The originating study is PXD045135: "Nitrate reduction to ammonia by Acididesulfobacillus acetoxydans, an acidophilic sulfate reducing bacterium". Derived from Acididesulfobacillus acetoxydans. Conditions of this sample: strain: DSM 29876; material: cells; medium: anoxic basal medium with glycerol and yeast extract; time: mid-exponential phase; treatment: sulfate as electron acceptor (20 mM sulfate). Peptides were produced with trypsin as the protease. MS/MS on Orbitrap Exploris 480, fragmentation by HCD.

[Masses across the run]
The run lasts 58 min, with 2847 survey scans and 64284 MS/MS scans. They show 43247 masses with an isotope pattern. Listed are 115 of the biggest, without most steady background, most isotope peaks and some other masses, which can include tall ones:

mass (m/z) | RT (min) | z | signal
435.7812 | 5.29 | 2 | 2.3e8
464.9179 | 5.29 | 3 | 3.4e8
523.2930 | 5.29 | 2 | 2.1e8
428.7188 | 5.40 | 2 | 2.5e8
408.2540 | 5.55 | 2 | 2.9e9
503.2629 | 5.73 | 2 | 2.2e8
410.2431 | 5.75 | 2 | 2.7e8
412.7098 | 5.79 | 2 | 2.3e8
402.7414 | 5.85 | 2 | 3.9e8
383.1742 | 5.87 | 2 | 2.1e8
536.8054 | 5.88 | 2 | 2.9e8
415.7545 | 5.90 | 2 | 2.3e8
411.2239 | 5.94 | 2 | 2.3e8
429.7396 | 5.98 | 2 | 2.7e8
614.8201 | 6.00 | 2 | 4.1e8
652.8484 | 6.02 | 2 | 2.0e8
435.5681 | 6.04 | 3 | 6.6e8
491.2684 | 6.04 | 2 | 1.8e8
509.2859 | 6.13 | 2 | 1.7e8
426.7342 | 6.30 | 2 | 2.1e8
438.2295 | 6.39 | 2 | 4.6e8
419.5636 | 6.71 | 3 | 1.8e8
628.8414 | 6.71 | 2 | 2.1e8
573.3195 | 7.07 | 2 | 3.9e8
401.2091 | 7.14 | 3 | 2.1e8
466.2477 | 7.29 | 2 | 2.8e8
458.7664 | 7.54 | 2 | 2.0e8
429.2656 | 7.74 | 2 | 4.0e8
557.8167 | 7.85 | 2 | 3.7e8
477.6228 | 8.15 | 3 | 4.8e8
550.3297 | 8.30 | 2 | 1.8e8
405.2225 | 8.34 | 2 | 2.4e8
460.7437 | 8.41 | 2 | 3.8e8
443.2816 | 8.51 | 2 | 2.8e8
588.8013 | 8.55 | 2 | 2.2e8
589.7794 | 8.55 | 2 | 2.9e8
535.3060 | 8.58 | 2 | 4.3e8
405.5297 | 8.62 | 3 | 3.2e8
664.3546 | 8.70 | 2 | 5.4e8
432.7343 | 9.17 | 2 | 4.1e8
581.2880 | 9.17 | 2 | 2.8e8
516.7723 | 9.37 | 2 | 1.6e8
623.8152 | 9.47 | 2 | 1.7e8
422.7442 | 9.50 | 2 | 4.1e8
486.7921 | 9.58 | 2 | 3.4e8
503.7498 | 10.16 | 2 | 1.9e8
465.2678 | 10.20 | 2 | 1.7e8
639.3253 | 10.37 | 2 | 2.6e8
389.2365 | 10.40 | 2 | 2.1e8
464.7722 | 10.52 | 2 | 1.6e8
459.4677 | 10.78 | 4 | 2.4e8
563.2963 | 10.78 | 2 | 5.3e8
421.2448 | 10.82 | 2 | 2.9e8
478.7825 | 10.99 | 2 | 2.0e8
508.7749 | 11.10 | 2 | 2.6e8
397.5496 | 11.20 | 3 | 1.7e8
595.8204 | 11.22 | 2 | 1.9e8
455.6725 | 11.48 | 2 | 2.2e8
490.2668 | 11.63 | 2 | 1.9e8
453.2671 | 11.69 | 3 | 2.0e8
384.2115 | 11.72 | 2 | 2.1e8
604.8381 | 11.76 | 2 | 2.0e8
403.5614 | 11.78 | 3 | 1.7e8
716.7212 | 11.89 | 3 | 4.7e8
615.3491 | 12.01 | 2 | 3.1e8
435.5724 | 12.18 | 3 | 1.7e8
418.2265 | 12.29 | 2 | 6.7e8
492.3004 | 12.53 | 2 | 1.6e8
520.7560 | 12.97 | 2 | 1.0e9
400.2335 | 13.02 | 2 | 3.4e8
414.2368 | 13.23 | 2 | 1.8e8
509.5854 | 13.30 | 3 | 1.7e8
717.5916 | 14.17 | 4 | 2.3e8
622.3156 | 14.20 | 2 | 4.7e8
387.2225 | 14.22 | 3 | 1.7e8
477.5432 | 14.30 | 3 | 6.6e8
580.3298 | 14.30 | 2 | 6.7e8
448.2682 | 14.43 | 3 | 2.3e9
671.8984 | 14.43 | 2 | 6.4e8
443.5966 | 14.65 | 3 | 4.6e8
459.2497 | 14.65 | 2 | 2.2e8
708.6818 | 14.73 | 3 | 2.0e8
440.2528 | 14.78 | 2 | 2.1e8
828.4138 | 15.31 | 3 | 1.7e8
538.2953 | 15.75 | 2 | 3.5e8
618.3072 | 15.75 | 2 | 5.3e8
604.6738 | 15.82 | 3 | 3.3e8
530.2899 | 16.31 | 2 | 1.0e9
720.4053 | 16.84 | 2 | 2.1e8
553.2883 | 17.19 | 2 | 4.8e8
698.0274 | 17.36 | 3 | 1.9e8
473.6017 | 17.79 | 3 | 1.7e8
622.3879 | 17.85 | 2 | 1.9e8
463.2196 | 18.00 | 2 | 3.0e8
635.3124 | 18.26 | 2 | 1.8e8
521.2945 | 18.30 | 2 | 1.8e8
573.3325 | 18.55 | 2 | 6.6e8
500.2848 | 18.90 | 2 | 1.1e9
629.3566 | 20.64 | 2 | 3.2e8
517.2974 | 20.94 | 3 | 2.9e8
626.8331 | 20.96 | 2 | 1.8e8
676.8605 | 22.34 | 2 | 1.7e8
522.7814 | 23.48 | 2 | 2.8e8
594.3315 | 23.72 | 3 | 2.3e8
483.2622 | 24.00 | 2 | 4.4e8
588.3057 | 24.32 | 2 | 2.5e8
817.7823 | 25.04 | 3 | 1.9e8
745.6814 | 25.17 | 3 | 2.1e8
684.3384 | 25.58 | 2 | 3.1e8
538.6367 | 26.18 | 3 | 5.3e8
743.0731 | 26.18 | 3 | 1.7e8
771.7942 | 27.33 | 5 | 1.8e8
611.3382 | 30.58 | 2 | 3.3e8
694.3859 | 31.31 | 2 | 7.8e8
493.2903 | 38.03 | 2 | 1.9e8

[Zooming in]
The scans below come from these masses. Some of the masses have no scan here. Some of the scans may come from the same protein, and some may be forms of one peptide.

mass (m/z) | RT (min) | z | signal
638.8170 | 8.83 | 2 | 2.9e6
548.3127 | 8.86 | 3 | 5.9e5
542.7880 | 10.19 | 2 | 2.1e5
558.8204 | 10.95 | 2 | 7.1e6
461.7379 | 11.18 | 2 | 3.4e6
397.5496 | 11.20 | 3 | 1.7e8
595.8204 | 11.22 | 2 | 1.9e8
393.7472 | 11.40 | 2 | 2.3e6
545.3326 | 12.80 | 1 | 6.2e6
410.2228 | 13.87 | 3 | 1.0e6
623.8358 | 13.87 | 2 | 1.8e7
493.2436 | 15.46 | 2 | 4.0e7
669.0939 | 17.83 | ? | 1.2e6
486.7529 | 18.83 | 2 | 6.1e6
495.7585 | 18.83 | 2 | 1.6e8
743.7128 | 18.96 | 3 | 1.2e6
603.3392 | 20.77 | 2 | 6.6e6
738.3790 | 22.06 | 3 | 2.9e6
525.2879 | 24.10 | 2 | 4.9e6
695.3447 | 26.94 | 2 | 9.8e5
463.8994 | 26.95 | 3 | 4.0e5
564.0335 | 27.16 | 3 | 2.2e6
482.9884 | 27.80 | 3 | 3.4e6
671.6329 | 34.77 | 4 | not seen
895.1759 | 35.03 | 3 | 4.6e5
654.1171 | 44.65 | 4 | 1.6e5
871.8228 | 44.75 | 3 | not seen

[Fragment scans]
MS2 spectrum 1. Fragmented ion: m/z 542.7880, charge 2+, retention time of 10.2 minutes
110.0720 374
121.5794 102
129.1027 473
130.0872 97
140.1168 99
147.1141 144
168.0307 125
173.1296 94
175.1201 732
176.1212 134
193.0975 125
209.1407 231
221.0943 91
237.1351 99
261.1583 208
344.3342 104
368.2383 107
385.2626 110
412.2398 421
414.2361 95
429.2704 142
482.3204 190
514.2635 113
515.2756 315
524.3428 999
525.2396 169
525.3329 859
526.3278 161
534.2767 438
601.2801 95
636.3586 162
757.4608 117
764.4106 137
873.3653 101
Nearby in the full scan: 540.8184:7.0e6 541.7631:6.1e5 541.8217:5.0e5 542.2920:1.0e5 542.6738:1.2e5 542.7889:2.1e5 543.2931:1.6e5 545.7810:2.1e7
Rank 1: no peptide assigned

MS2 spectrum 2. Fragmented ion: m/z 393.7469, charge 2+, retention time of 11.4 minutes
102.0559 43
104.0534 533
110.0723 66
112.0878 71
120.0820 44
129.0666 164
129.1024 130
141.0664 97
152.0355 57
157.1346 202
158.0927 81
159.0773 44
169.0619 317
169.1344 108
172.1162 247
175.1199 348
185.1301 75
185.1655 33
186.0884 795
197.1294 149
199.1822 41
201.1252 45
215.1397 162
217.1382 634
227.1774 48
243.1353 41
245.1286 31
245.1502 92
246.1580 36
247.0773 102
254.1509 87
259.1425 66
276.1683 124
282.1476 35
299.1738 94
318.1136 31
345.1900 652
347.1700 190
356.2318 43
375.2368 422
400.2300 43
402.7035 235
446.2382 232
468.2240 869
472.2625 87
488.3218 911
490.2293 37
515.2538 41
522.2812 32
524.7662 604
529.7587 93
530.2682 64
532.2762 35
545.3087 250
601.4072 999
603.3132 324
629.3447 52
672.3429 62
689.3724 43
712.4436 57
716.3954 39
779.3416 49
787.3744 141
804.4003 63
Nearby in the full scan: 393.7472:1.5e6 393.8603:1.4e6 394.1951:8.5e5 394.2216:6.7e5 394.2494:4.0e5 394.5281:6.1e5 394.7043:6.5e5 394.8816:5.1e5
Rank 1: GQILVTR [0.99]
Protein: Large ribosomal subunit protein uL6 (rplF, A0A8S0XAN4)
Identified fragments: 112.0878 [imm. R-NH3], 158.0927 [a(2)], 169.0619 [b(2)-NH3], 175.1199 [y(1)], 186.0884 [b(2)], 259.1425 [y(2)-NH3], 276.1683 [y(2)], 282.1476 [b(3)-NH3], 299.1738 [b(3)], 356.2318 [y(6)-H2O++], 375.2368 [y(3)], 488.3218 [y(4)], 601.4072 [y(5)], 712.4436 [y(6)-NH3]

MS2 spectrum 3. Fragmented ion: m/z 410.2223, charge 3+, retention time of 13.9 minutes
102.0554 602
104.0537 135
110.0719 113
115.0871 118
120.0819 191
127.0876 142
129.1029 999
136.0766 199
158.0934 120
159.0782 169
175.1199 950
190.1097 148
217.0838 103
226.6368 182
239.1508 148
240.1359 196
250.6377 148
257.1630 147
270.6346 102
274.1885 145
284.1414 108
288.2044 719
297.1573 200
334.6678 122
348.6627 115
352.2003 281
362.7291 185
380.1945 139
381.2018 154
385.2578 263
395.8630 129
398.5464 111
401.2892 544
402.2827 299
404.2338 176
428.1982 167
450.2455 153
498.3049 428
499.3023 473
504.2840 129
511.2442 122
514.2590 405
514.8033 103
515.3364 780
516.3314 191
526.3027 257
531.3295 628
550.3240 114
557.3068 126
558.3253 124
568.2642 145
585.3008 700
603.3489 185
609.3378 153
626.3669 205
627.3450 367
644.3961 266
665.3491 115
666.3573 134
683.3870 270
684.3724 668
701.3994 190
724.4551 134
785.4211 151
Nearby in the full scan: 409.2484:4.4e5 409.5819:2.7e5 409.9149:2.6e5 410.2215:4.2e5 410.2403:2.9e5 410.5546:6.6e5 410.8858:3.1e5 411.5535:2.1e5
Rank 1: QKGMTGE[Dehydrated]NLLR [0.50] or QKGMT[Dehydrated]GENLLR [0.40]
Localization is not certain.
Protein: Small ribosomal subunit protein uS4 (rpsD, A0A8S0XVB0)
Identified fragments under the best match: 104.0537 [imm. M], 158.0934 [y(1)-NH3], 175.1199 [y(1)], 239.1508 [b(2)-H2O], 240.1359 [b(2)-NH3], 257.1630 [b(2)], 288.2044 [y(2)], 297.1573 [b(3)-NH3], 348.6627 [b(7)-H2O++], 401.2892 [y(3)], 428.1982 [b(4)-NH3], 498.3049 [y(4)-NH3], 515.3364 [y(4)], 609.3378 [y(5)-NH3], 626.3669 [y(5)], 666.3573 [y(6)-NH3], 683.3870 [y(6)]

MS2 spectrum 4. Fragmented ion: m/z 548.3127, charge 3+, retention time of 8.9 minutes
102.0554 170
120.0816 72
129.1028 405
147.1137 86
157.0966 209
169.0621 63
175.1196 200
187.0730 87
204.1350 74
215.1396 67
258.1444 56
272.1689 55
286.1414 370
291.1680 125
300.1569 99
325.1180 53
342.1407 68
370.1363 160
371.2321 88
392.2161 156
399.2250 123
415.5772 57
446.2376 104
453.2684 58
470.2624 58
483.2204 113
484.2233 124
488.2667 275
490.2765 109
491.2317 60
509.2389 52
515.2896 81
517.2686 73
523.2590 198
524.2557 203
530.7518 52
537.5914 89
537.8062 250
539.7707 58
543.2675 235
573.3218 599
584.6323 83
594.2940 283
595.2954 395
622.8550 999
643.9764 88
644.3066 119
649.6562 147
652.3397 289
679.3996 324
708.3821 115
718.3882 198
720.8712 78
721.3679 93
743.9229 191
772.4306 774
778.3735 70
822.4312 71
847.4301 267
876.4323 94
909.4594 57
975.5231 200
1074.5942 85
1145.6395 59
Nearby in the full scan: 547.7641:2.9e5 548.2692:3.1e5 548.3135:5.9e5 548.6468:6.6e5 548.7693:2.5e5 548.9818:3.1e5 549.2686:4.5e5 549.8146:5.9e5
Rank 1: VGEIVAVKEGSKSSPR [0.99]
Protein: Small ribosomal subunit protein uS4 (rpsD, A0A8S0XVB0)
Identified fragments: 102.0554 [imm. E], 129.1028 [a(2)], 157.0966 [b(2)], 175.1196 [y(1)], 258.1444 [a(3)], 272.1689 [y(2)], 286.1414 [b(3)], 300.1569 [int(GEI)], 371.2321 [a(4)], 399.2250 [b(4)], 446.2376 [y(4)], 453.2684 [y(13)+++], 488.2667 [y(9)++], 515.2896 [y(15)+++], 537.8062 [y(10)++], 573.3218 [y(11)++], 622.8550 [y(12)++], 679.3996 [y(13)++], 718.3882 [y(7)], 743.9229 [y(14)++], 772.4306 [y(15)++], 847.4301 [y(8)], 975.5231 [y(9)], 1074.5942 [y(10)], 1145.6395 [y(11)]
Probable co-eluting peptide: EGSNLAMTSGK, 2+, precursor 547.76. Ions: 147.1137 [y(1)], 187.0730 [b(2)], 204.1350 [y(2)], 291.1680 [y(3)], 392.2161 [y(4)], 523.2590 [y(5)], 594.2940 [y(6)]

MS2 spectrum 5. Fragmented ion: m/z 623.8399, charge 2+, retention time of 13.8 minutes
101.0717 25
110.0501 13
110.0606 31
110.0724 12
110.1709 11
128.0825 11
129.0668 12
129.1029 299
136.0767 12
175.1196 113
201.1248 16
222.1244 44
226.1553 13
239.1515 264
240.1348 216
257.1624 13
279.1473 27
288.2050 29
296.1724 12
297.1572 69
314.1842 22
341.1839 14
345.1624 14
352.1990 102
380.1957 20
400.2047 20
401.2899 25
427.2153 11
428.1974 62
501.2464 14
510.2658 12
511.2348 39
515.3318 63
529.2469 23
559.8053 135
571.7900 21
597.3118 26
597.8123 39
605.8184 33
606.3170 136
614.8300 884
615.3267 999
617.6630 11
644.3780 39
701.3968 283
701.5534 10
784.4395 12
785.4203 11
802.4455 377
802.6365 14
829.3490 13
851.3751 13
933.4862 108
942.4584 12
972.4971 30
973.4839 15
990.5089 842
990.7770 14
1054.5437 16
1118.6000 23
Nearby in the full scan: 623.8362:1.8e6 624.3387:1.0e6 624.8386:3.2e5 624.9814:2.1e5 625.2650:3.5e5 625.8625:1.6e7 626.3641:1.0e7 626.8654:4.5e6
Rank 1: QKGMTGENLLR [0.99]
Protein: Small ribosomal subunit protein uS4 (rpsD, A0A8S0XVB0)
Identified fragments: 101.0717 [a(1)], 175.1196 [y(1)], 239.1515 [b(2)-H2O], 240.1348 [b(2)-NH3], 257.1624 [b(2)], 288.2050 [y(2)], 296.1724 [b(3)-H2O], 297.1572 [b(3)-NH3], 314.1842 [b(3)], 401.2899 [y(3)], 427.2153 [b(4)-H2O], 428.1974 [b(4)-NH3], 515.3318 [y(4)], 529.2469 [b(5)-NH3], 559.8053 [y(10)++], 614.8300 [parent-H2O++], 615.3267 [parent-NH3++], 644.3780 [y(5)], 701.3968 [y(6)], 784.4395 [y(7)-H2O], 785.4203 [y(7)-NH3], 802.4455 [y(7)], 829.3490 [b(8)-NH3], 933.4862 [y(8)], 972.4971 [y(9)-H2O], 973.4839 [y(9)-NH3], 990.5089 [y(9)], 1054.5437 [b(10)-H2O], 1118.6000 [y(10)]

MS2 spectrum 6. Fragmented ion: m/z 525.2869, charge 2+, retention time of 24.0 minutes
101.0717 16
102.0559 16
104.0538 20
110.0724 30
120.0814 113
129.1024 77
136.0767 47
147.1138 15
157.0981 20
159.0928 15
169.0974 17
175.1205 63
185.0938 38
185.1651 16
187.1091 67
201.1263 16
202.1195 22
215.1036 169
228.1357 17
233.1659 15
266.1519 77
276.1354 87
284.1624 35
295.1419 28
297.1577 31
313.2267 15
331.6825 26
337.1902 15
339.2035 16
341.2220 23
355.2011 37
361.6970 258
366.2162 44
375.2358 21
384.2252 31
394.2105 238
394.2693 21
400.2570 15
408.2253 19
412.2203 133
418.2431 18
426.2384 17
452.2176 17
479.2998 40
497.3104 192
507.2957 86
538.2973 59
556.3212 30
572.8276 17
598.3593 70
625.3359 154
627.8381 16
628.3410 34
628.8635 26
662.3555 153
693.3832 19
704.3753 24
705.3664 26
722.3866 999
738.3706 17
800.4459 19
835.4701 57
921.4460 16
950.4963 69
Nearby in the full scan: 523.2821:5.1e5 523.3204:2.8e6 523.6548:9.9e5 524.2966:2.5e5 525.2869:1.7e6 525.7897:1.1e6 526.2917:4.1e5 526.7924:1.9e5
Rank 1: VDIPSYSLR [0.99]
Protein: Small ribosomal subunit protein uS4 (rpsD, A0A8S0XVB0)
Identified fragments: 136.0767 [imm. Y], 157.0981 [int(PS-CO)], 175.1205 [y(1)], 185.0938 [int(PS)], 187.1091 [a(2)], 201.1263 [int(SL)], 215.1036 [b(2)], 361.6970 [y(6)++], 375.2358 [y(3)], 418.2431 [y(7)++], 538.2973 [y(4)], 625.3359 [y(5)], 704.3753 [y(6)-H2O], 705.3664 [y(6)-NH3], 722.3866 [y(6)], 835.4701 [y(7)], 950.4963 [y(8)]

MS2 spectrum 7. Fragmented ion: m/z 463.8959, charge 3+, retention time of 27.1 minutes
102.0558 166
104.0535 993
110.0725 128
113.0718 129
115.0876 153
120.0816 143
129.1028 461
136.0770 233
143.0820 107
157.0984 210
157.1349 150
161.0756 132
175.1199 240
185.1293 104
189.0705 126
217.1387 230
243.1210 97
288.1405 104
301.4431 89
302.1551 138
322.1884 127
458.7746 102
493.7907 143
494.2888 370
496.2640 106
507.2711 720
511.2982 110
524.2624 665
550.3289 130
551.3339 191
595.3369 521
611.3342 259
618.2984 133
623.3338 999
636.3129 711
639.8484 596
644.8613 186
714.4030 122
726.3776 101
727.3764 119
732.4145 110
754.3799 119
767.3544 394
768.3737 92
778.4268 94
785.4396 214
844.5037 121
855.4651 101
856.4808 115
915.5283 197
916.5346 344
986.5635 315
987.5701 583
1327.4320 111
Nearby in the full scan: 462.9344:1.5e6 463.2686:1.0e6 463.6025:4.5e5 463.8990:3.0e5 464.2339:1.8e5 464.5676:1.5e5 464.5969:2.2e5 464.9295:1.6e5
Rank 1: RFYGVMEGQFR [0.90]
Protein: Small ribosomal subunit protein uS4 (rpsD, A0A8S0XVB0)
Identified fragments: 102.0558 [imm. E], 104.0535 [imm. M], 120.0816 [imm. F], 129.1028 [int(GV-CO)], 136.0770 [imm. Y], 157.0984 [int(GV)], 175.1199 [y(1)], 288.1405 [int(GVM)], 322.1884 [y(2)], 507.2711 [y(4)], 524.2624 [b(4)], 595.3369 [a(5)], 618.2984 [y(5)-H2O], 623.3338 [b(5)], 636.3129 [y(5)], 726.3776 [a(6)], 754.3799 [b(6)], 767.3544 [y(6)]

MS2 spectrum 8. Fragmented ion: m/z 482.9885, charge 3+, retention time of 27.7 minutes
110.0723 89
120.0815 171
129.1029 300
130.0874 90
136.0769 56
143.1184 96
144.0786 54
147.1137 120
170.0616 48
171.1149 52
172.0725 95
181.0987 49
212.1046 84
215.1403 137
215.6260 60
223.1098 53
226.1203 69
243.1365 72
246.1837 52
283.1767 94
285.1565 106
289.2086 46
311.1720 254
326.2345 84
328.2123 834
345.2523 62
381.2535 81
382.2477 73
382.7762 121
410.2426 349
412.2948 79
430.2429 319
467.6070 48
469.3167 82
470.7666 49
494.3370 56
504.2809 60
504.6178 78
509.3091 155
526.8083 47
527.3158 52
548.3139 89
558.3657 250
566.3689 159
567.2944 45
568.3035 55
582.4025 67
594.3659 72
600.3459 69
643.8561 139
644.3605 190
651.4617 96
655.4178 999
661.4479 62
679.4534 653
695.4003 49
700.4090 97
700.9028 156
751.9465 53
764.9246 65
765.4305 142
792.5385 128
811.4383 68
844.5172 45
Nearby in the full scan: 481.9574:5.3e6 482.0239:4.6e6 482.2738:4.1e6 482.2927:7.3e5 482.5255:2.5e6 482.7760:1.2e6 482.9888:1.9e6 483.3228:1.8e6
Rank 1: IGKLPIGIPGGVVVK [0.98]
Protein: Large ribosomal subunit protein uL6 (rplF, A0A8S0XAN4)
Identified fragments: 129.1029 [y(1)-H2O], 130.0874 [y(1)-NH3], 143.1184 [a(2)], 147.1137 [y(1)], 171.1149 [b(2)], 212.1046 [int(PGG)], 246.1837 [y(2)], 311.1720 [int(PGGV)], 328.2123 [y(7)++], 345.2523 [y(3)], 381.2535 [int(LPIG)], 410.2426 [int(PGGVV)], 412.2948 [b(4)], 509.3091 [int(PGGVVV)], 558.3657 [y(6)], 566.3689 [y(12)-NH3++], 651.4617 [a(7)], 655.4178 [y(7)], 661.4479 [b(7)-H2O], 679.4534 [b(7)], 792.5385 [b(8)]

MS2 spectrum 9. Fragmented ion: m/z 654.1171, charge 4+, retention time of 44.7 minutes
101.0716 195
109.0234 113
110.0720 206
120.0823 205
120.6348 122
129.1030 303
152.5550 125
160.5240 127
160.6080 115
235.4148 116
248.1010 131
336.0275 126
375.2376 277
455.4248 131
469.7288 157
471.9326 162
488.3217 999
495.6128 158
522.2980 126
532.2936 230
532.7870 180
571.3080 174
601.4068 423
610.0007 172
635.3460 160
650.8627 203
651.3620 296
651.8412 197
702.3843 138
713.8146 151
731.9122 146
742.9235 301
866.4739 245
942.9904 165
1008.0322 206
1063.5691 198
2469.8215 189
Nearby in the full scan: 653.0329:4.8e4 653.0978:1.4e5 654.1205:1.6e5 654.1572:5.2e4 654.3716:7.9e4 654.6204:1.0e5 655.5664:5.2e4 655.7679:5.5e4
Relative to scan 2, the neutral mass is about 1826.96 Da heavier. Recurring here: scan 2's y(3), y(4) and y(5).
Rank 1: GSLTKELHPSIHLAVEDGQILVTR [0.90]
Protein: Large ribosomal subunit protein uL6 (rplF, A0A8S0XAN4)
Identified fragments: 101.0716 [imm. Q], 110.0720 [imm. H], 375.2376 [y(3)], 471.9326 [b(13)+++], 488.3217 [y(4)], 495.6128 [b(14)+++], 601.4068 [y(5)], 610.0007 [b(17)+++], 650.8627 [b(12)++], 651.3620 [b(12)++ 13C], 742.9235 [b(14)++], 866.4739 [b(8)], 942.9904 [b(18)++], 1063.5691 [b(20)++]

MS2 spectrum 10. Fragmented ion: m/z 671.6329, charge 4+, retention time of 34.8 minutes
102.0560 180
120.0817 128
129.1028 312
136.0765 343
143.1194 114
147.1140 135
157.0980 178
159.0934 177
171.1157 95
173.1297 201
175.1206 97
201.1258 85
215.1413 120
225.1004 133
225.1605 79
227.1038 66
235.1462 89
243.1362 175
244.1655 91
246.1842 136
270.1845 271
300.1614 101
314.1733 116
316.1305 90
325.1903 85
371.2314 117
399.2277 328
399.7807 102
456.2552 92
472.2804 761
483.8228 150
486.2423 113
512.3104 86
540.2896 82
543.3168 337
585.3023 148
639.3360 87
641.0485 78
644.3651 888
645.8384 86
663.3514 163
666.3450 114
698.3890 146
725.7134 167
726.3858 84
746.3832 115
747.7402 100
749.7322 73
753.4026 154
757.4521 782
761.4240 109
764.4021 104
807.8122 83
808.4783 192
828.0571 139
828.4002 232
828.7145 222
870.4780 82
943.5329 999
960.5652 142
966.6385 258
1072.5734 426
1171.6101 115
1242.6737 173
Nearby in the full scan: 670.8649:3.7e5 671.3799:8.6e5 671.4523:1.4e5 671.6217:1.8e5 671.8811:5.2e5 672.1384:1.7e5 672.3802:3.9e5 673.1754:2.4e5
Rank 1: SHPVELTPSEGIEIEVPAPTKILVK [0.90]
Protein: Large ribosomal subunit protein uL6 (rplF, A0A8S0XAN4)
Identified fragments: 102.0560 [imm. E], 129.1028 [y(1)-H2O], 147.1140 [y(1)], 225.1004 [b(2)], 246.1842 [y(2)], 399.7807 [y(7)++], 483.8228 [y(9)++], 663.3514 [b(6)], 746.3832 [b(7)-H2O], 764.4021 [b(7)], 960.5652 [y(18)++], 966.6385 [y(9)]

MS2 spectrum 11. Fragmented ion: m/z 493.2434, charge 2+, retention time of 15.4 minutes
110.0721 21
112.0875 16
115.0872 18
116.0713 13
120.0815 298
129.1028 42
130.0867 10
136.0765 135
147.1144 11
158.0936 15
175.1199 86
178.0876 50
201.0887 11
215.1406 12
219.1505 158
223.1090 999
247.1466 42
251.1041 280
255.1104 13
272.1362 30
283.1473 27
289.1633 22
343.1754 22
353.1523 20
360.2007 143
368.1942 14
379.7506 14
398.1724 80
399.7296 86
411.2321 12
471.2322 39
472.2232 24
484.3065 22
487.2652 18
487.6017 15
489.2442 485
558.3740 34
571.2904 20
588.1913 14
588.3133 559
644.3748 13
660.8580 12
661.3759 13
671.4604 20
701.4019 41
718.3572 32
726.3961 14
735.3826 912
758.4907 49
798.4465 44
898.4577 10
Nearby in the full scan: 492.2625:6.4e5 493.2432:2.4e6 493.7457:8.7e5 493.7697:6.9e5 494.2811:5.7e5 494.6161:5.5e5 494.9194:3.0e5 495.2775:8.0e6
Rank 1: SYFVEANR [0.99]
Protein: Small ribosomal subunit protein uS4 (rpsD, A0A8S0XVB0)
Identified fragments: 112.0875 [imm. R-NH3], 120.0815 [imm. F], 136.0765 [imm. Y], 158.0936 [y(1)-NH3], 175.1199 [y(1)], 201.0887 [int(EA)], 219.1505 [int(FV-CO)], 223.1090 [a(2)], 247.1466 [int(FV)], 251.1041 [b(2)], 272.1362 [y(2)-NH3], 289.1633 [y(2)], 343.1754 [y(3)-NH3], 360.2007 [y(3)], 368.1942 [y(6)++], 398.1724 [b(3)], 471.2322 [y(4)-H2O], 489.2442 [y(4)], 571.2904 [y(5)-NH3], 588.3133 [y(5)], 718.3572 [y(6)-NH3], 735.3826 [y(6)]

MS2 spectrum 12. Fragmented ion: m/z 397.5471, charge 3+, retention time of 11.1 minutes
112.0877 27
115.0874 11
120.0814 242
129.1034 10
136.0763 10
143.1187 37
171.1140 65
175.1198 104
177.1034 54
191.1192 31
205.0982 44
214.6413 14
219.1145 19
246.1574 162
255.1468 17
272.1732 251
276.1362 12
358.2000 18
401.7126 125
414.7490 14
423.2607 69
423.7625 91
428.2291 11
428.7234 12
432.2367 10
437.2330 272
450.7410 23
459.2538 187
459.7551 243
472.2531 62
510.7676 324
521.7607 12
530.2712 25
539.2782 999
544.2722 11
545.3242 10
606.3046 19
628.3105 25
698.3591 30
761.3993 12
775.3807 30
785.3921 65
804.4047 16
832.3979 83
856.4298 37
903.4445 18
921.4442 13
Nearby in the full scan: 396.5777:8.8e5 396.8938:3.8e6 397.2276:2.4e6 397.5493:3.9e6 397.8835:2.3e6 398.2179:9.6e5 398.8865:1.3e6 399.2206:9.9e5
Rank 1: LGFASSRPEAR [0.90]
Protein: Small ribosomal subunit protein uS4 (rpsD, A0A8S0XVB0)
Identified fragments: 112.0877 [imm. R-NH3], 120.0814 [imm. F], 143.1187 [a(2)], 171.1140 [b(2)], 175.1198 [y(1)], 177.1034 [int(GF-CO)], 191.1192 [int(FA-CO)], 205.0982 [int(GF)], 219.1145 [int(FA)], 246.1574 [y(2)], 276.1362 [int(GFA)], 358.2000 [y(6)++], 401.7126 [y(7)++], 428.2291 [y(8)-H2O++], 428.7234 [y(8)-NH3++], 437.2330 [y(8)++], 472.2531 [y(4)], 510.7676 [y(9)++], 530.2712 [y(10)-H2O++], 539.2782 [y(10)++], 698.3591 [y(6)-NH3], 785.3921 [y(7)-NH3], 856.4298 [y(8)-NH3]

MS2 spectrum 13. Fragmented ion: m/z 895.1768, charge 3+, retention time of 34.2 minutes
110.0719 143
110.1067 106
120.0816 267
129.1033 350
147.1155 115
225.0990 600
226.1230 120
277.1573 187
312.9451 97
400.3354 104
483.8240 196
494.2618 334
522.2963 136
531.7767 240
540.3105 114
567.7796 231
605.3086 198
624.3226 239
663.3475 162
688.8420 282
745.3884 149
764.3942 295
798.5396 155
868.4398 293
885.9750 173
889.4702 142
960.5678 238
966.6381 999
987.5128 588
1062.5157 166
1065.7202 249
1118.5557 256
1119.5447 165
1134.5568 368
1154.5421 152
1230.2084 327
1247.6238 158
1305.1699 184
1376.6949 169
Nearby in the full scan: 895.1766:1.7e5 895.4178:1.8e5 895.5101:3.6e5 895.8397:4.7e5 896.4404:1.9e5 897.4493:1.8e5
The same neutral mass as scan 10, in a different charge state. The peaks in common include that scan's b(2), b(6), b(7), y(1), y(9), y(9)++ and y(18)++.
Rank 1: SHPVELTPSEGIEIEVPAPTKILVK [0.90]
Protein: Large ribosomal subunit protein uL6 (rplF, A0A8S0XAN4)
Identified fragments: 110.0719 [imm. H], 129.1033 [y(1)-H2O], 147.1155 [y(1)], 225.0990 [b(2)], 483.8240 [y(9)++], 567.7796 [b(11)++], 624.3226 [b(12)++], 663.3475 [b(6)], 688.8420 [b(13)++], 745.3884 [b(14)++], 764.3942 [b(7)], 798.5396 [y(7)], 960.5678 [y(18)++], 966.6381 [y(9)], 1065.7202 [y(10)], 1134.5568 [b(11)], 1230.2084 [y(23)++], 1247.6238 [b(12)], 1376.6949 [b(13)]

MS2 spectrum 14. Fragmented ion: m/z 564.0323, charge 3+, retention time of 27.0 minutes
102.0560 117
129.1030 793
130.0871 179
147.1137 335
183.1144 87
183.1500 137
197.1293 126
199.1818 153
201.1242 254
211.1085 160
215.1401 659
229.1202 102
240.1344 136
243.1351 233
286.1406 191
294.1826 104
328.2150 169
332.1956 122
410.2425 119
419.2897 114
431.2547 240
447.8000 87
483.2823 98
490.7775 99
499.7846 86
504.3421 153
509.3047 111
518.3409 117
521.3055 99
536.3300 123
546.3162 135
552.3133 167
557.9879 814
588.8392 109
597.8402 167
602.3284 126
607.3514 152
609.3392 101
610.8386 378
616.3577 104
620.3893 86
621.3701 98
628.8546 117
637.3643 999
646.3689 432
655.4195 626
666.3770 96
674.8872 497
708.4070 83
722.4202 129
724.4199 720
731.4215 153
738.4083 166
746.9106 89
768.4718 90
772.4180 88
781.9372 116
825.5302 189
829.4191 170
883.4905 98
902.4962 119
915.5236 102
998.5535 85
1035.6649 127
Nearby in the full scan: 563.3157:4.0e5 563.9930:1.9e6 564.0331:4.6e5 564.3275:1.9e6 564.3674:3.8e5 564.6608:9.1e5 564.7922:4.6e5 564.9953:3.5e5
Compared with scan 8, the neutral mass is about 243.13 Da heavier. The peaks in common include that scan's y(1). Moved by the same mass: scan 8's b(4) to 655.4195 (b(6) here), b(8) to 1035.6649 (b(10) here).
Rank 1: SRIGKLPIGIPGGVVVK [0.90]
Protein: Large ribosomal subunit protein uL6 (rplF, A0A8S0XAN4)
Identified fragments: 129.1030 [y(1)-H2O], 130.0871 [y(1)-NH3], 147.1137 [y(1)], 328.2150 [b(6)++], 518.3409 [b(10)++], 655.4195 [b(6)], 825.5302 [y(9)], 1035.6649 [b(10)]

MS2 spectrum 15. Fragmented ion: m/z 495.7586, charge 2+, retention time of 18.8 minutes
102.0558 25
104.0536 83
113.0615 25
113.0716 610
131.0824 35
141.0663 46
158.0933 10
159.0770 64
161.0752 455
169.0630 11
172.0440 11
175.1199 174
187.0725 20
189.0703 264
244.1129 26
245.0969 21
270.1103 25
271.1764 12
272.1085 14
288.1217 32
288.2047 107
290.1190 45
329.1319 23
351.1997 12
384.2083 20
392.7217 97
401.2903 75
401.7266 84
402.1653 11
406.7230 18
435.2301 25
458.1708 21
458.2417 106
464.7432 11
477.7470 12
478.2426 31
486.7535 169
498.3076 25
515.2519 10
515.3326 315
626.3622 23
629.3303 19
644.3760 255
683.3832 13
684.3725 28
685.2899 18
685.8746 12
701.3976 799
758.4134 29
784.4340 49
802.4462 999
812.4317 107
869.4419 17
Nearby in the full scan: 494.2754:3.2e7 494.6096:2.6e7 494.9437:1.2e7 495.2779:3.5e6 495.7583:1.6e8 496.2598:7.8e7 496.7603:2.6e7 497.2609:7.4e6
Against scan 5, the neutral mass is about 256.16 Da lighter. Recurring here: scan 5's y(1), y(2), y(3), y(4), y(5), y(6) and y(7).
Rank 1: GMTGENLLR [0.99]
Protein: Small ribosomal subunit protein uS4 (rpsD, A0A8S0XVB0)
Identified fragments: 102.0558 [imm. E], 104.0536 [imm. M], 131.0824 [int(TG-CO)], 141.0663 [int(TG-H2O)], 158.0933 [y(1)-NH3], 159.0770 [int(TG)], 161.0752 [a(2)], 169.0630 [int(GE-H2O)], 175.1199 [y(1)], 187.0725 [int(GE)], 189.0703 [b(2)], 270.1103 [int(TGE-H2O)], 271.1764 [y(2)-NH3], 272.1085 [b(3)-H2O], 288.1217 [int(TGE)], 288.2047 [y(2)], 290.1190 [b(3)], 329.1319 [b(4)-H2O], 351.1997 [y(6)++], 392.7217 [y(7)-H2O++], 401.2903 [y(3)], 401.7266 [y(7)++], 402.1653 [int(TGEN)], 458.1708 [b(5)-H2O], 458.2417 [y(8)-H2O++], 486.7535 [parent-H2O++], 498.3076 [y(4)-NH3], 515.3326 [y(4)], 626.3622 [y(5)-H2O], 644.3760 [y(5)], 683.3832 [y(6)-H2O], 684.3725 [y(6)-NH3], 701.3976 [y(6)], 784.4340 [y(7)-H2O], 802.4462 [y(7)]

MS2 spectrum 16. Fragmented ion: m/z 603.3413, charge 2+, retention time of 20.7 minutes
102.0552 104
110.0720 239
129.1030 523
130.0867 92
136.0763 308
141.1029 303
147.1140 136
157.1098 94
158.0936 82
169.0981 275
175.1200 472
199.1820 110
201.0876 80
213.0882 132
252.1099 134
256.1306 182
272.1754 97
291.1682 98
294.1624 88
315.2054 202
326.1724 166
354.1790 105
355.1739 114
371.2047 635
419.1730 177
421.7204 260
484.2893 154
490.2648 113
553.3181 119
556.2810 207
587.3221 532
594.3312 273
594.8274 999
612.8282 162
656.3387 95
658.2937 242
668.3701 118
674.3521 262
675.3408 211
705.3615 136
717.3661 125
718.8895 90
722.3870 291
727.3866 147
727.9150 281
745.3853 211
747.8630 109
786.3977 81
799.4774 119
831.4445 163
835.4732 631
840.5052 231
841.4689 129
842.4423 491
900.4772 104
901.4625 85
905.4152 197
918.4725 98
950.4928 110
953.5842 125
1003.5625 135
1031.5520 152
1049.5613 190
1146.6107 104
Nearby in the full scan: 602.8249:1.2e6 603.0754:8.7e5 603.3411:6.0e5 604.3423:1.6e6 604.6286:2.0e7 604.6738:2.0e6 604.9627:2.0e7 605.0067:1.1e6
Against scan 6, the neutral mass is about 156.11 Da heavier. Shared peaks include scan 6's y(1), y(6), y(7) and y(8). Moved by the same mass: scan 6's b(2) to 371.2047 (b(3) here).
Rank 1: RVDIPSYSLR [0.99]
Protein: Small ribosomal subunit protein uS4 (rpsD, A0A8S0XVB0)
Identified fragments: 136.0763 [imm. Y], 157.1098 [y(1)-H2O], 158.0936 [y(1)-NH3], 175.1200 [y(1)], 291.1682 [b(5)++], 326.1724 [b(6)-NH3++], 354.1790 [b(3)-NH3], 371.2047 [b(3)], 484.2893 [b(4)], 594.3312 [parent-H2O++], 594.8274 [parent-NH3++], 668.3701 [b(6)], 705.3615 [y(6)-NH3], 722.3870 [y(6)], 831.4445 [b(7)], 835.4732 [y(7)], 918.4725 [b(8)], 950.4928 [y(8)], 1003.5625 [a(9)], 1031.5520 [b(9)], 1049.5613 [y(9)]
Probable co-eluting peptide: RM[Oxidation]DPAAKPDLLATGLPASPGAASGK, 4+, precursor 602.82. Ions: 147.1140 [y(1)], 419.1730 [b(3)], 490.2648 [y(6)], 674.3521 [y(8)], 745.3853 [y(9)], 786.3977 [b(7)], 842.4423 [y(10)]

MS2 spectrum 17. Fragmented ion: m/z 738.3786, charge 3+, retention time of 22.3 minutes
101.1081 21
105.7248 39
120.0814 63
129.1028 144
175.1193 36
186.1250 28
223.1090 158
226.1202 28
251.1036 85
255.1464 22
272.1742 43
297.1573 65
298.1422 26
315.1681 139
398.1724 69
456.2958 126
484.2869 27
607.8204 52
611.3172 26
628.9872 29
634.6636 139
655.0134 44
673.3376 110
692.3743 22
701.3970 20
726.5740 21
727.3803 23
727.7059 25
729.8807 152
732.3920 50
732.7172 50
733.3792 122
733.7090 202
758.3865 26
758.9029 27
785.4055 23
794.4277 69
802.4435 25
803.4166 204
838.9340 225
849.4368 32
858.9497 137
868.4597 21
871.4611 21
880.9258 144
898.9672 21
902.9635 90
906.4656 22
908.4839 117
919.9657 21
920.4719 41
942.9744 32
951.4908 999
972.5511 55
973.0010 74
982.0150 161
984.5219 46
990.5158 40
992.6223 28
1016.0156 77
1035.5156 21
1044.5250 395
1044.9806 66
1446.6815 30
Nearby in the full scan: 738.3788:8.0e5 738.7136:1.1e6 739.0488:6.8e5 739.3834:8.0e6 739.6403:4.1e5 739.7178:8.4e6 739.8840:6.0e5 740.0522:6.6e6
Against scan 5, this peptide measures about 966.45 Da heavier. The peaks in common include that scan's y(1), y(6), y(7) and y(9).
Rank 1: SYFVEANRQKGMTGENLLR [0.99]
Protein: Small ribosomal subunit protein uS4 (rpsD, A0A8S0XVB0)
Identified fragments: 101.1081 [imm. K], 120.0814 [imm. F], 175.1193 [y(1)], 223.1090 [a(2)], 251.1036 [b(2)], 398.1724 [b(3)], 655.0134 [y(17)+++], 701.3970 [y(6)], 758.9029 [y(13)++], 794.4277 [y(14)++], 802.4435 [y(7)], 858.9497 [y(15)++], 908.4839 [y(16)++], 973.0010 [y(17)-H2O++], 982.0150 [y(17)++], 990.5158 [y(9)]

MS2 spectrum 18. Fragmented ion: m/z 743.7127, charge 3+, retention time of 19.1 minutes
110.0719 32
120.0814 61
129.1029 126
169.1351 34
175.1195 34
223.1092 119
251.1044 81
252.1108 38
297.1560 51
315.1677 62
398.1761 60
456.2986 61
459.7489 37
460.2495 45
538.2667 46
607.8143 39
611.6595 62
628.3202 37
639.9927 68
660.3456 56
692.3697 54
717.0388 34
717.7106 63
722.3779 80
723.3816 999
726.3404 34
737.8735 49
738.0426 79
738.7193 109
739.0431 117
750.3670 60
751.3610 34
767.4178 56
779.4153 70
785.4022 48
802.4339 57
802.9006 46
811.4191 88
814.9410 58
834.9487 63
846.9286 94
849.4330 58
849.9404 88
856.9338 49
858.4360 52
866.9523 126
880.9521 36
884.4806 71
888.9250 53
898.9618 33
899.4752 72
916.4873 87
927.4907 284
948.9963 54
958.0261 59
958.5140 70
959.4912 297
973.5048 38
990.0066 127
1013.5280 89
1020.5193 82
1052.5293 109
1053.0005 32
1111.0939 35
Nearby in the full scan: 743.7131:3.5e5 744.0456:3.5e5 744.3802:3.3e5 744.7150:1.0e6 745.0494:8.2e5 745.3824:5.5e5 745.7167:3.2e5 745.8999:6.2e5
Against scan 17, this peptide measures about 16.00 Da heavier. The peaks in common include that scan's b(2), b(3), y(1) and y(7). Moved by the same mass, divided by the ion's charge: that scan's y(15)++ to 866.9523, y(16)++ to 916.4873, y(17)++ to 990.0066, y(17)+++ to 660.3456.
Rank 1: SYFVEANRQKGM[Oxidation]TGENLLR [0.90]
Protein: Small ribosomal subunit protein uS4 (rpsD, A0A8S0XVB0)
Identified fragments: 120.0814 [imm. F], 175.1195 [y(1)], 223.1092 [a(2)], 251.1044 [b(2)], 398.1761 [b(3)], 660.3456 [y(17)+++], 722.3779 [parent-CH4SO+++], 738.0426 [parent-NH3+++], 785.4022 [y(7)-NH3], 802.4339 [y(7)], 834.9487 [y(15)-CH4SO++], 858.4360 [y(15)-NH3++], 866.9523 [y(15)++], 884.4806 [y(16)-CH4SO++], 916.4873 [y(16)++], 990.0066 [y(17)++]

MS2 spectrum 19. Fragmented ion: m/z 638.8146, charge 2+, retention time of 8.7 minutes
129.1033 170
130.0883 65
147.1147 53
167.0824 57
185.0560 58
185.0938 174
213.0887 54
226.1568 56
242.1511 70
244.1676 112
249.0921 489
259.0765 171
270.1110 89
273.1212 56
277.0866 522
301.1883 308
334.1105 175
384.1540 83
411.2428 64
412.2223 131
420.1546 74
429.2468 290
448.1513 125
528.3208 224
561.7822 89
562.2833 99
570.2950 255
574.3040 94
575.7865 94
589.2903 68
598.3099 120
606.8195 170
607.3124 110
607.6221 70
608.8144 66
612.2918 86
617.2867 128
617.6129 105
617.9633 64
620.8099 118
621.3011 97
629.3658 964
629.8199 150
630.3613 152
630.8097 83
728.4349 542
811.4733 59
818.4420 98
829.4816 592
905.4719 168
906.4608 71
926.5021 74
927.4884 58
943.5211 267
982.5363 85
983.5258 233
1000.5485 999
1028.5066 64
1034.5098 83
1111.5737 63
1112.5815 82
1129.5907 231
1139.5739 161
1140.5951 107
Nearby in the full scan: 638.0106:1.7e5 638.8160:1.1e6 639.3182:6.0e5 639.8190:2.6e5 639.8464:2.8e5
Rank 1: M[Oxidation]EGNTVTVQGPK [0.99]
Protein: Large ribosomal subunit protein uL6 (rplF, A0A8S0XAN4)
Identified fragments: 129.1033 [y(1)-H2O], 130.0883 [y(1)-NH3], 147.1147 [y(1)], 213.0887 [b(2)-CH4SO], 226.1568 [y(2)-H2O], 244.1676 [y(2)], 249.0921 [a(2)], 259.0765 [b(2)-H2O], 270.1110 [b(3)-CH4SO], 273.1212 [int(GNT)], 277.0866 [b(2)], 301.1883 [y(3)], 334.1105 [b(3)], 384.1540 [b(4)-CH4SO], 412.2223 [y(4)-NH3], 420.1546 [a(4)], 429.2468 [y(4)], 448.1513 [b(4)], 528.3208 [y(5)], 606.8195 [parent-CH4SO++], 629.3658 [y(6)], 629.8199 [parent-H2O++], 728.4349 [y(7)], 811.4733 [y(8)-H2O], 829.4816 [y(8)], 926.5021 [y(9)-NH3], 943.5211 [y(9)], 982.5363 [y(10)-H2O], 983.5258 [y(10)-NH3], 1000.5485 [y(10)], 1111.5737 [y(11)-H2O], 1112.5815 [y(11)-H2O 13C], 1129.5907 [y(11)]
Probable co-eluting peptide: GALESGVREETK, 2+, precursor 638.33. Ions: 242.1511 [b(3)], 818.4420 [y(7)], 905.4719 [y(8)], 1028.5066 [b(10)]

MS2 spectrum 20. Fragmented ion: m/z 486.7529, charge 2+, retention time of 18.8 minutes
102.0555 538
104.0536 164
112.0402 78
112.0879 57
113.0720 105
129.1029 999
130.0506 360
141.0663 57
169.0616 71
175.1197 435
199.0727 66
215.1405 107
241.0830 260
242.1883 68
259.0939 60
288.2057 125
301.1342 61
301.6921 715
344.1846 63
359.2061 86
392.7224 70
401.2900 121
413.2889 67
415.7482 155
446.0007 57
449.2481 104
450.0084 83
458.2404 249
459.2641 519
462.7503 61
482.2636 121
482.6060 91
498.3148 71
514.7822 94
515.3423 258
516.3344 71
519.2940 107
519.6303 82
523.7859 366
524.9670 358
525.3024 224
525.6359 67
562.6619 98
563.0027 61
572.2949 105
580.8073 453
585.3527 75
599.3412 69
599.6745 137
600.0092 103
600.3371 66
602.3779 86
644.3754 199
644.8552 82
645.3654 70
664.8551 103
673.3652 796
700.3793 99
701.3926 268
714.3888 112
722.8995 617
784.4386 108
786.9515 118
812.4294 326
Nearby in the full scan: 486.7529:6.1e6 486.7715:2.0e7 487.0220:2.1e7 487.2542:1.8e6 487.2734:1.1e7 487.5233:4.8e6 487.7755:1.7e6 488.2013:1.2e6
Rank 1: GMT[Dehydrated]GENLLR [0.40]
Protein: Small ribosomal subunit protein uS4 (rpsD, A0A8S0XVB0), if the peptide is right
Identified fragments: 102.0555 [imm. E], 104.0536 [imm. M], 112.0879 [imm. R-NH3], 175.1197 [y(1)], 288.2057 [y(2)], 392.7224 [y(7)++], 401.2900 [y(3)], 458.2404 [y(8)++], 498.3148 [y(4)-NH3], 515.3423 [y(4)], 644.3754 [y(5)], 701.3926 [y(6)], 784.4386 [y(7)]

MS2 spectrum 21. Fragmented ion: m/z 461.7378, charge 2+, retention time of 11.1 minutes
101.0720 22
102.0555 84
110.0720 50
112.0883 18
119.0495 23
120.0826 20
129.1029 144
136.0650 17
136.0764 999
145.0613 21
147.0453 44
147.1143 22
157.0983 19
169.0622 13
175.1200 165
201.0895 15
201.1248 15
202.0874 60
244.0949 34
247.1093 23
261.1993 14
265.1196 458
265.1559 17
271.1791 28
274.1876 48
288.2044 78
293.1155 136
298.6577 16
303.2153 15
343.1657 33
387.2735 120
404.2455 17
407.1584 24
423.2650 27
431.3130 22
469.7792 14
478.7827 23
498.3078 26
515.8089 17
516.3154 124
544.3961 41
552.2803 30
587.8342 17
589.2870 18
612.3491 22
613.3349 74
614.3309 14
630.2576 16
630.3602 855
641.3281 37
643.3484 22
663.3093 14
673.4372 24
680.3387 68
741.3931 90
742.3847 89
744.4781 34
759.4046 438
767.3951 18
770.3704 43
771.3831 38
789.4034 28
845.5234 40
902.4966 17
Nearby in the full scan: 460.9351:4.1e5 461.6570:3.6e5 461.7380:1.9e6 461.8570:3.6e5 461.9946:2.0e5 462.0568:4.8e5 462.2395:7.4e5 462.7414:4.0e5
Rank 1: YENEVIR [0.99]
Protein: Large ribosomal subunit protein uL6 (rplF, A0A8S0XAN4)
Identified fragments: 102.0555 [imm. E], 112.0883 [imm. R-NH3], 136.0764 [imm. Y], 175.1200 [y(1)], 244.0949 [int(EN)], 265.1196 [a(2)], 271.1791 [y(2)-NH3], 288.2044 [y(2)], 293.1155 [b(2)], 343.1657 [int(NEV)], 387.2735 [y(3)], 407.1584 [b(3)], 498.3078 [y(4)-H2O], 516.3154 [y(4)], 612.3491 [y(5)-H2O], 613.3349 [y(5)-NH3], 630.3602 [y(5)], 741.3931 [y(6)-H2O], 759.4046 [y(6)]
Probable co-eluting peptide: VTKEETTIVEGSGQTAEIKKR, 5+, precursor 461.66. Ions: 201.1248 [b(2)], 303.2153 [y(2)], 431.3130 [y(3)], 544.3961 [y(4)], 673.4372 [y(5)], 744.4781 [y(6)], 789.4034 [b(7)], 845.5234 [y(7)]

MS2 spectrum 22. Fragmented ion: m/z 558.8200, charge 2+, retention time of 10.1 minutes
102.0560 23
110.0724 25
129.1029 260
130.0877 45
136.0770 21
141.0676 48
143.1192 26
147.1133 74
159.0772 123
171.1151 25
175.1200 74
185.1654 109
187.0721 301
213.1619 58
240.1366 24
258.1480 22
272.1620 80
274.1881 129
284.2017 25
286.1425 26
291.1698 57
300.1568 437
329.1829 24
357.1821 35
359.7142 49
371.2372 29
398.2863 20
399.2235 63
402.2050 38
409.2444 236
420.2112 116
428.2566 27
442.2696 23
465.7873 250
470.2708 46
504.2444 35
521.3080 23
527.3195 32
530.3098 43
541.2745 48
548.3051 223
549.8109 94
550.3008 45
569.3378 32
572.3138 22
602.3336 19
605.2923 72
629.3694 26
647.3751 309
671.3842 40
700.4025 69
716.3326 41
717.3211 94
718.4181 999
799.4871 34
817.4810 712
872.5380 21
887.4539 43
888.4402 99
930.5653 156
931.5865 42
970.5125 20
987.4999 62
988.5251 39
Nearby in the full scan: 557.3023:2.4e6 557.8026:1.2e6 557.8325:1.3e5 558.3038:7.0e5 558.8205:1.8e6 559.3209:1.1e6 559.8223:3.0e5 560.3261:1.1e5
Rank 1: GEIVAVKEGSK [0.99]
Protein: Small ribosomal subunit protein uS4 (rpsD, A0A8S0XVB0)
Identified fragments: 102.0560 [imm. E], 129.1029 [y(1)-H2O], 130.0877 [y(1)-NH3], 143.1192 [int(VA-CO)], 147.1133 [y(1)], 159.0772 [a(2)], 171.1151 [int(VA)], 185.1654 [int(IV-CO)], 187.0721 [b(2)], 213.1619 [int(IV)], 240.1366 [int(KE-H2O)], 258.1480 [int(KE)], 272.1620 [a(3)], 291.1698 [y(3)], 300.1568 [b(3)], 359.7142 [y(7)++], 399.2235 [b(4)], 402.2050 [y(4)-H2O], 409.2444 [y(8)++], 420.2112 [y(4)], 465.7873 [y(9)++], 521.3080 [y(10)-H2O++], 530.3098 [y(10)++], 548.3051 [y(5)], 549.8109 [parent-H2O++], 550.3008 [parent-NH3++], 569.3378 [b(6)], 629.3694 [y(6)-H2O], 647.3751 [y(6)], 700.4025 [y(7)-H2O], 718.4181 [y(7)], 817.4810 [y(8)], 930.5653 [y(9)]

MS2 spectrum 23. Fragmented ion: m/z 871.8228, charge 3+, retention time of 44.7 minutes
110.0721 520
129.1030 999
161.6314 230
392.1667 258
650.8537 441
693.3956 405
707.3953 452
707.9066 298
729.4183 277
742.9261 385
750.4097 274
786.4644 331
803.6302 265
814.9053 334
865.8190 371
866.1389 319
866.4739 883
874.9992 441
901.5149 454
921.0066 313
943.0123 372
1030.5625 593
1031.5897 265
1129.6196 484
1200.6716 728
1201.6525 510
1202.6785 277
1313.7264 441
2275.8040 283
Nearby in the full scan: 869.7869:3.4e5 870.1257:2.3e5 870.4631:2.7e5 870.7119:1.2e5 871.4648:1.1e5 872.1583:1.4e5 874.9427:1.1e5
The same neutral mass as scan 9, in a different charge state and at about the same time. Recurring here: that scan's b(8), b(12)++, b(14)++ and b(18)++.
Rank 1: GSLTKELHPSIHLAVEDGQILVTR [0.90]
Protein: Large ribosomal subunit protein uL6 (rplF, A0A8S0XAN4)
Identified fragments: 110.0721 [imm. H], 650.8537 [b(12)++], 707.3953 [b(13)++], 729.4183 [b(7)], 742.9261 [b(14)++], 865.8190 [parent-H2O+++], 866.1389 [parent-NH3+++], 866.4739 [b(8)], 901.5149 [y(8)], 943.0123 [b(18)++], 1030.5625 [y(9)], 1129.6196 [y(10)], 1200.6716 [y(11)], 1313.7264 [y(12)]

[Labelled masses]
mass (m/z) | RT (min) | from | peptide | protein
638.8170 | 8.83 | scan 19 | M[Oxidation]EGNTVTVQGPK | rplF
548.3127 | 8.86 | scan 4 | VGEIVAVKEGSKSSPR | rpsD
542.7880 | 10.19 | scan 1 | unknown | -
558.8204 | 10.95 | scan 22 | GEIVAVKEGSK | rpsD
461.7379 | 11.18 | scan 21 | YENEVIR | rplF
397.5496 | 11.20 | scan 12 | LGFASSRPEAR | rpsD
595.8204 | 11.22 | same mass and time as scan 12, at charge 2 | LGFASSRPEAR | rpsD
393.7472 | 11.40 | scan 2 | GQILVTR | rplF
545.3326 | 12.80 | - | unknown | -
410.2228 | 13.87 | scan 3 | QKGMTGE[Dehydrated]NLLR (site uncertain) | rpsD
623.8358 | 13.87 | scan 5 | QKGMTGENLLR | rpsD
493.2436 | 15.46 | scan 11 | SYFVEANR | rpsD
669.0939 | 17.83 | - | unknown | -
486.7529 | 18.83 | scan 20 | GMT[Dehydrated]GENLLR (only a guess) | rpsD, if the peptide is right
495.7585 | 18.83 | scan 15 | GMTGENLLR | rpsD
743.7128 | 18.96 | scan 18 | SYFVEANRQKGM[Oxidation]TGENLLR | rpsD
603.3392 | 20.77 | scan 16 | RVDIPSYSLR | rpsD
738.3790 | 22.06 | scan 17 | SYFVEANRQKGMTGENLLR | rpsD
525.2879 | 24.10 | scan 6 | VDIPSYSLR | rpsD
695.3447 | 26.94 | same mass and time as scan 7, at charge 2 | RFYGVMEGQFR | rpsD
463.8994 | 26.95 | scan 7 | RFYGVMEGQFR | rpsD
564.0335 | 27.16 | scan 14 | SRIGKLPIGIPGGVVVK | rplF
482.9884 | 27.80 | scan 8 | IGKLPIGIPGGVVVK | rplF
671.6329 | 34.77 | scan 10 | SHPVELTPSEGIEIEVPAPTKILVK | rplF
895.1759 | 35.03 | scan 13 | SHPVELTPSEGIEIEVPAPTKILVK | rplF
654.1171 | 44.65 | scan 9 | GSLTKELHPSIHLAVEDGQILVTR | rplF
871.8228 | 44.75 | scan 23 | GSLTKELHPSIHLAVEDGQILVTR | rplF

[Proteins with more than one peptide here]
- Scans 2, 8, 9, 10, 13, 14, 19, 21 and 23: 7 peptides of Large ribosomal subunit protein uL6 (rplF, A0A8S0XAN4). These scans cover residues 2-54, 110-134 and 164-170 of its 184 residues.
- Scans 3, 4, 5, 6, 7, 11, 12, 15, 16, 17, 18 and 22: 10 peptides of Small ribosomal subunit protein uS4 (rpsD, A0A8S0XVB0). These scans cover residues 66-95, 108-118 and 132-157 of its 209 residues. Scan 20 may belong here too.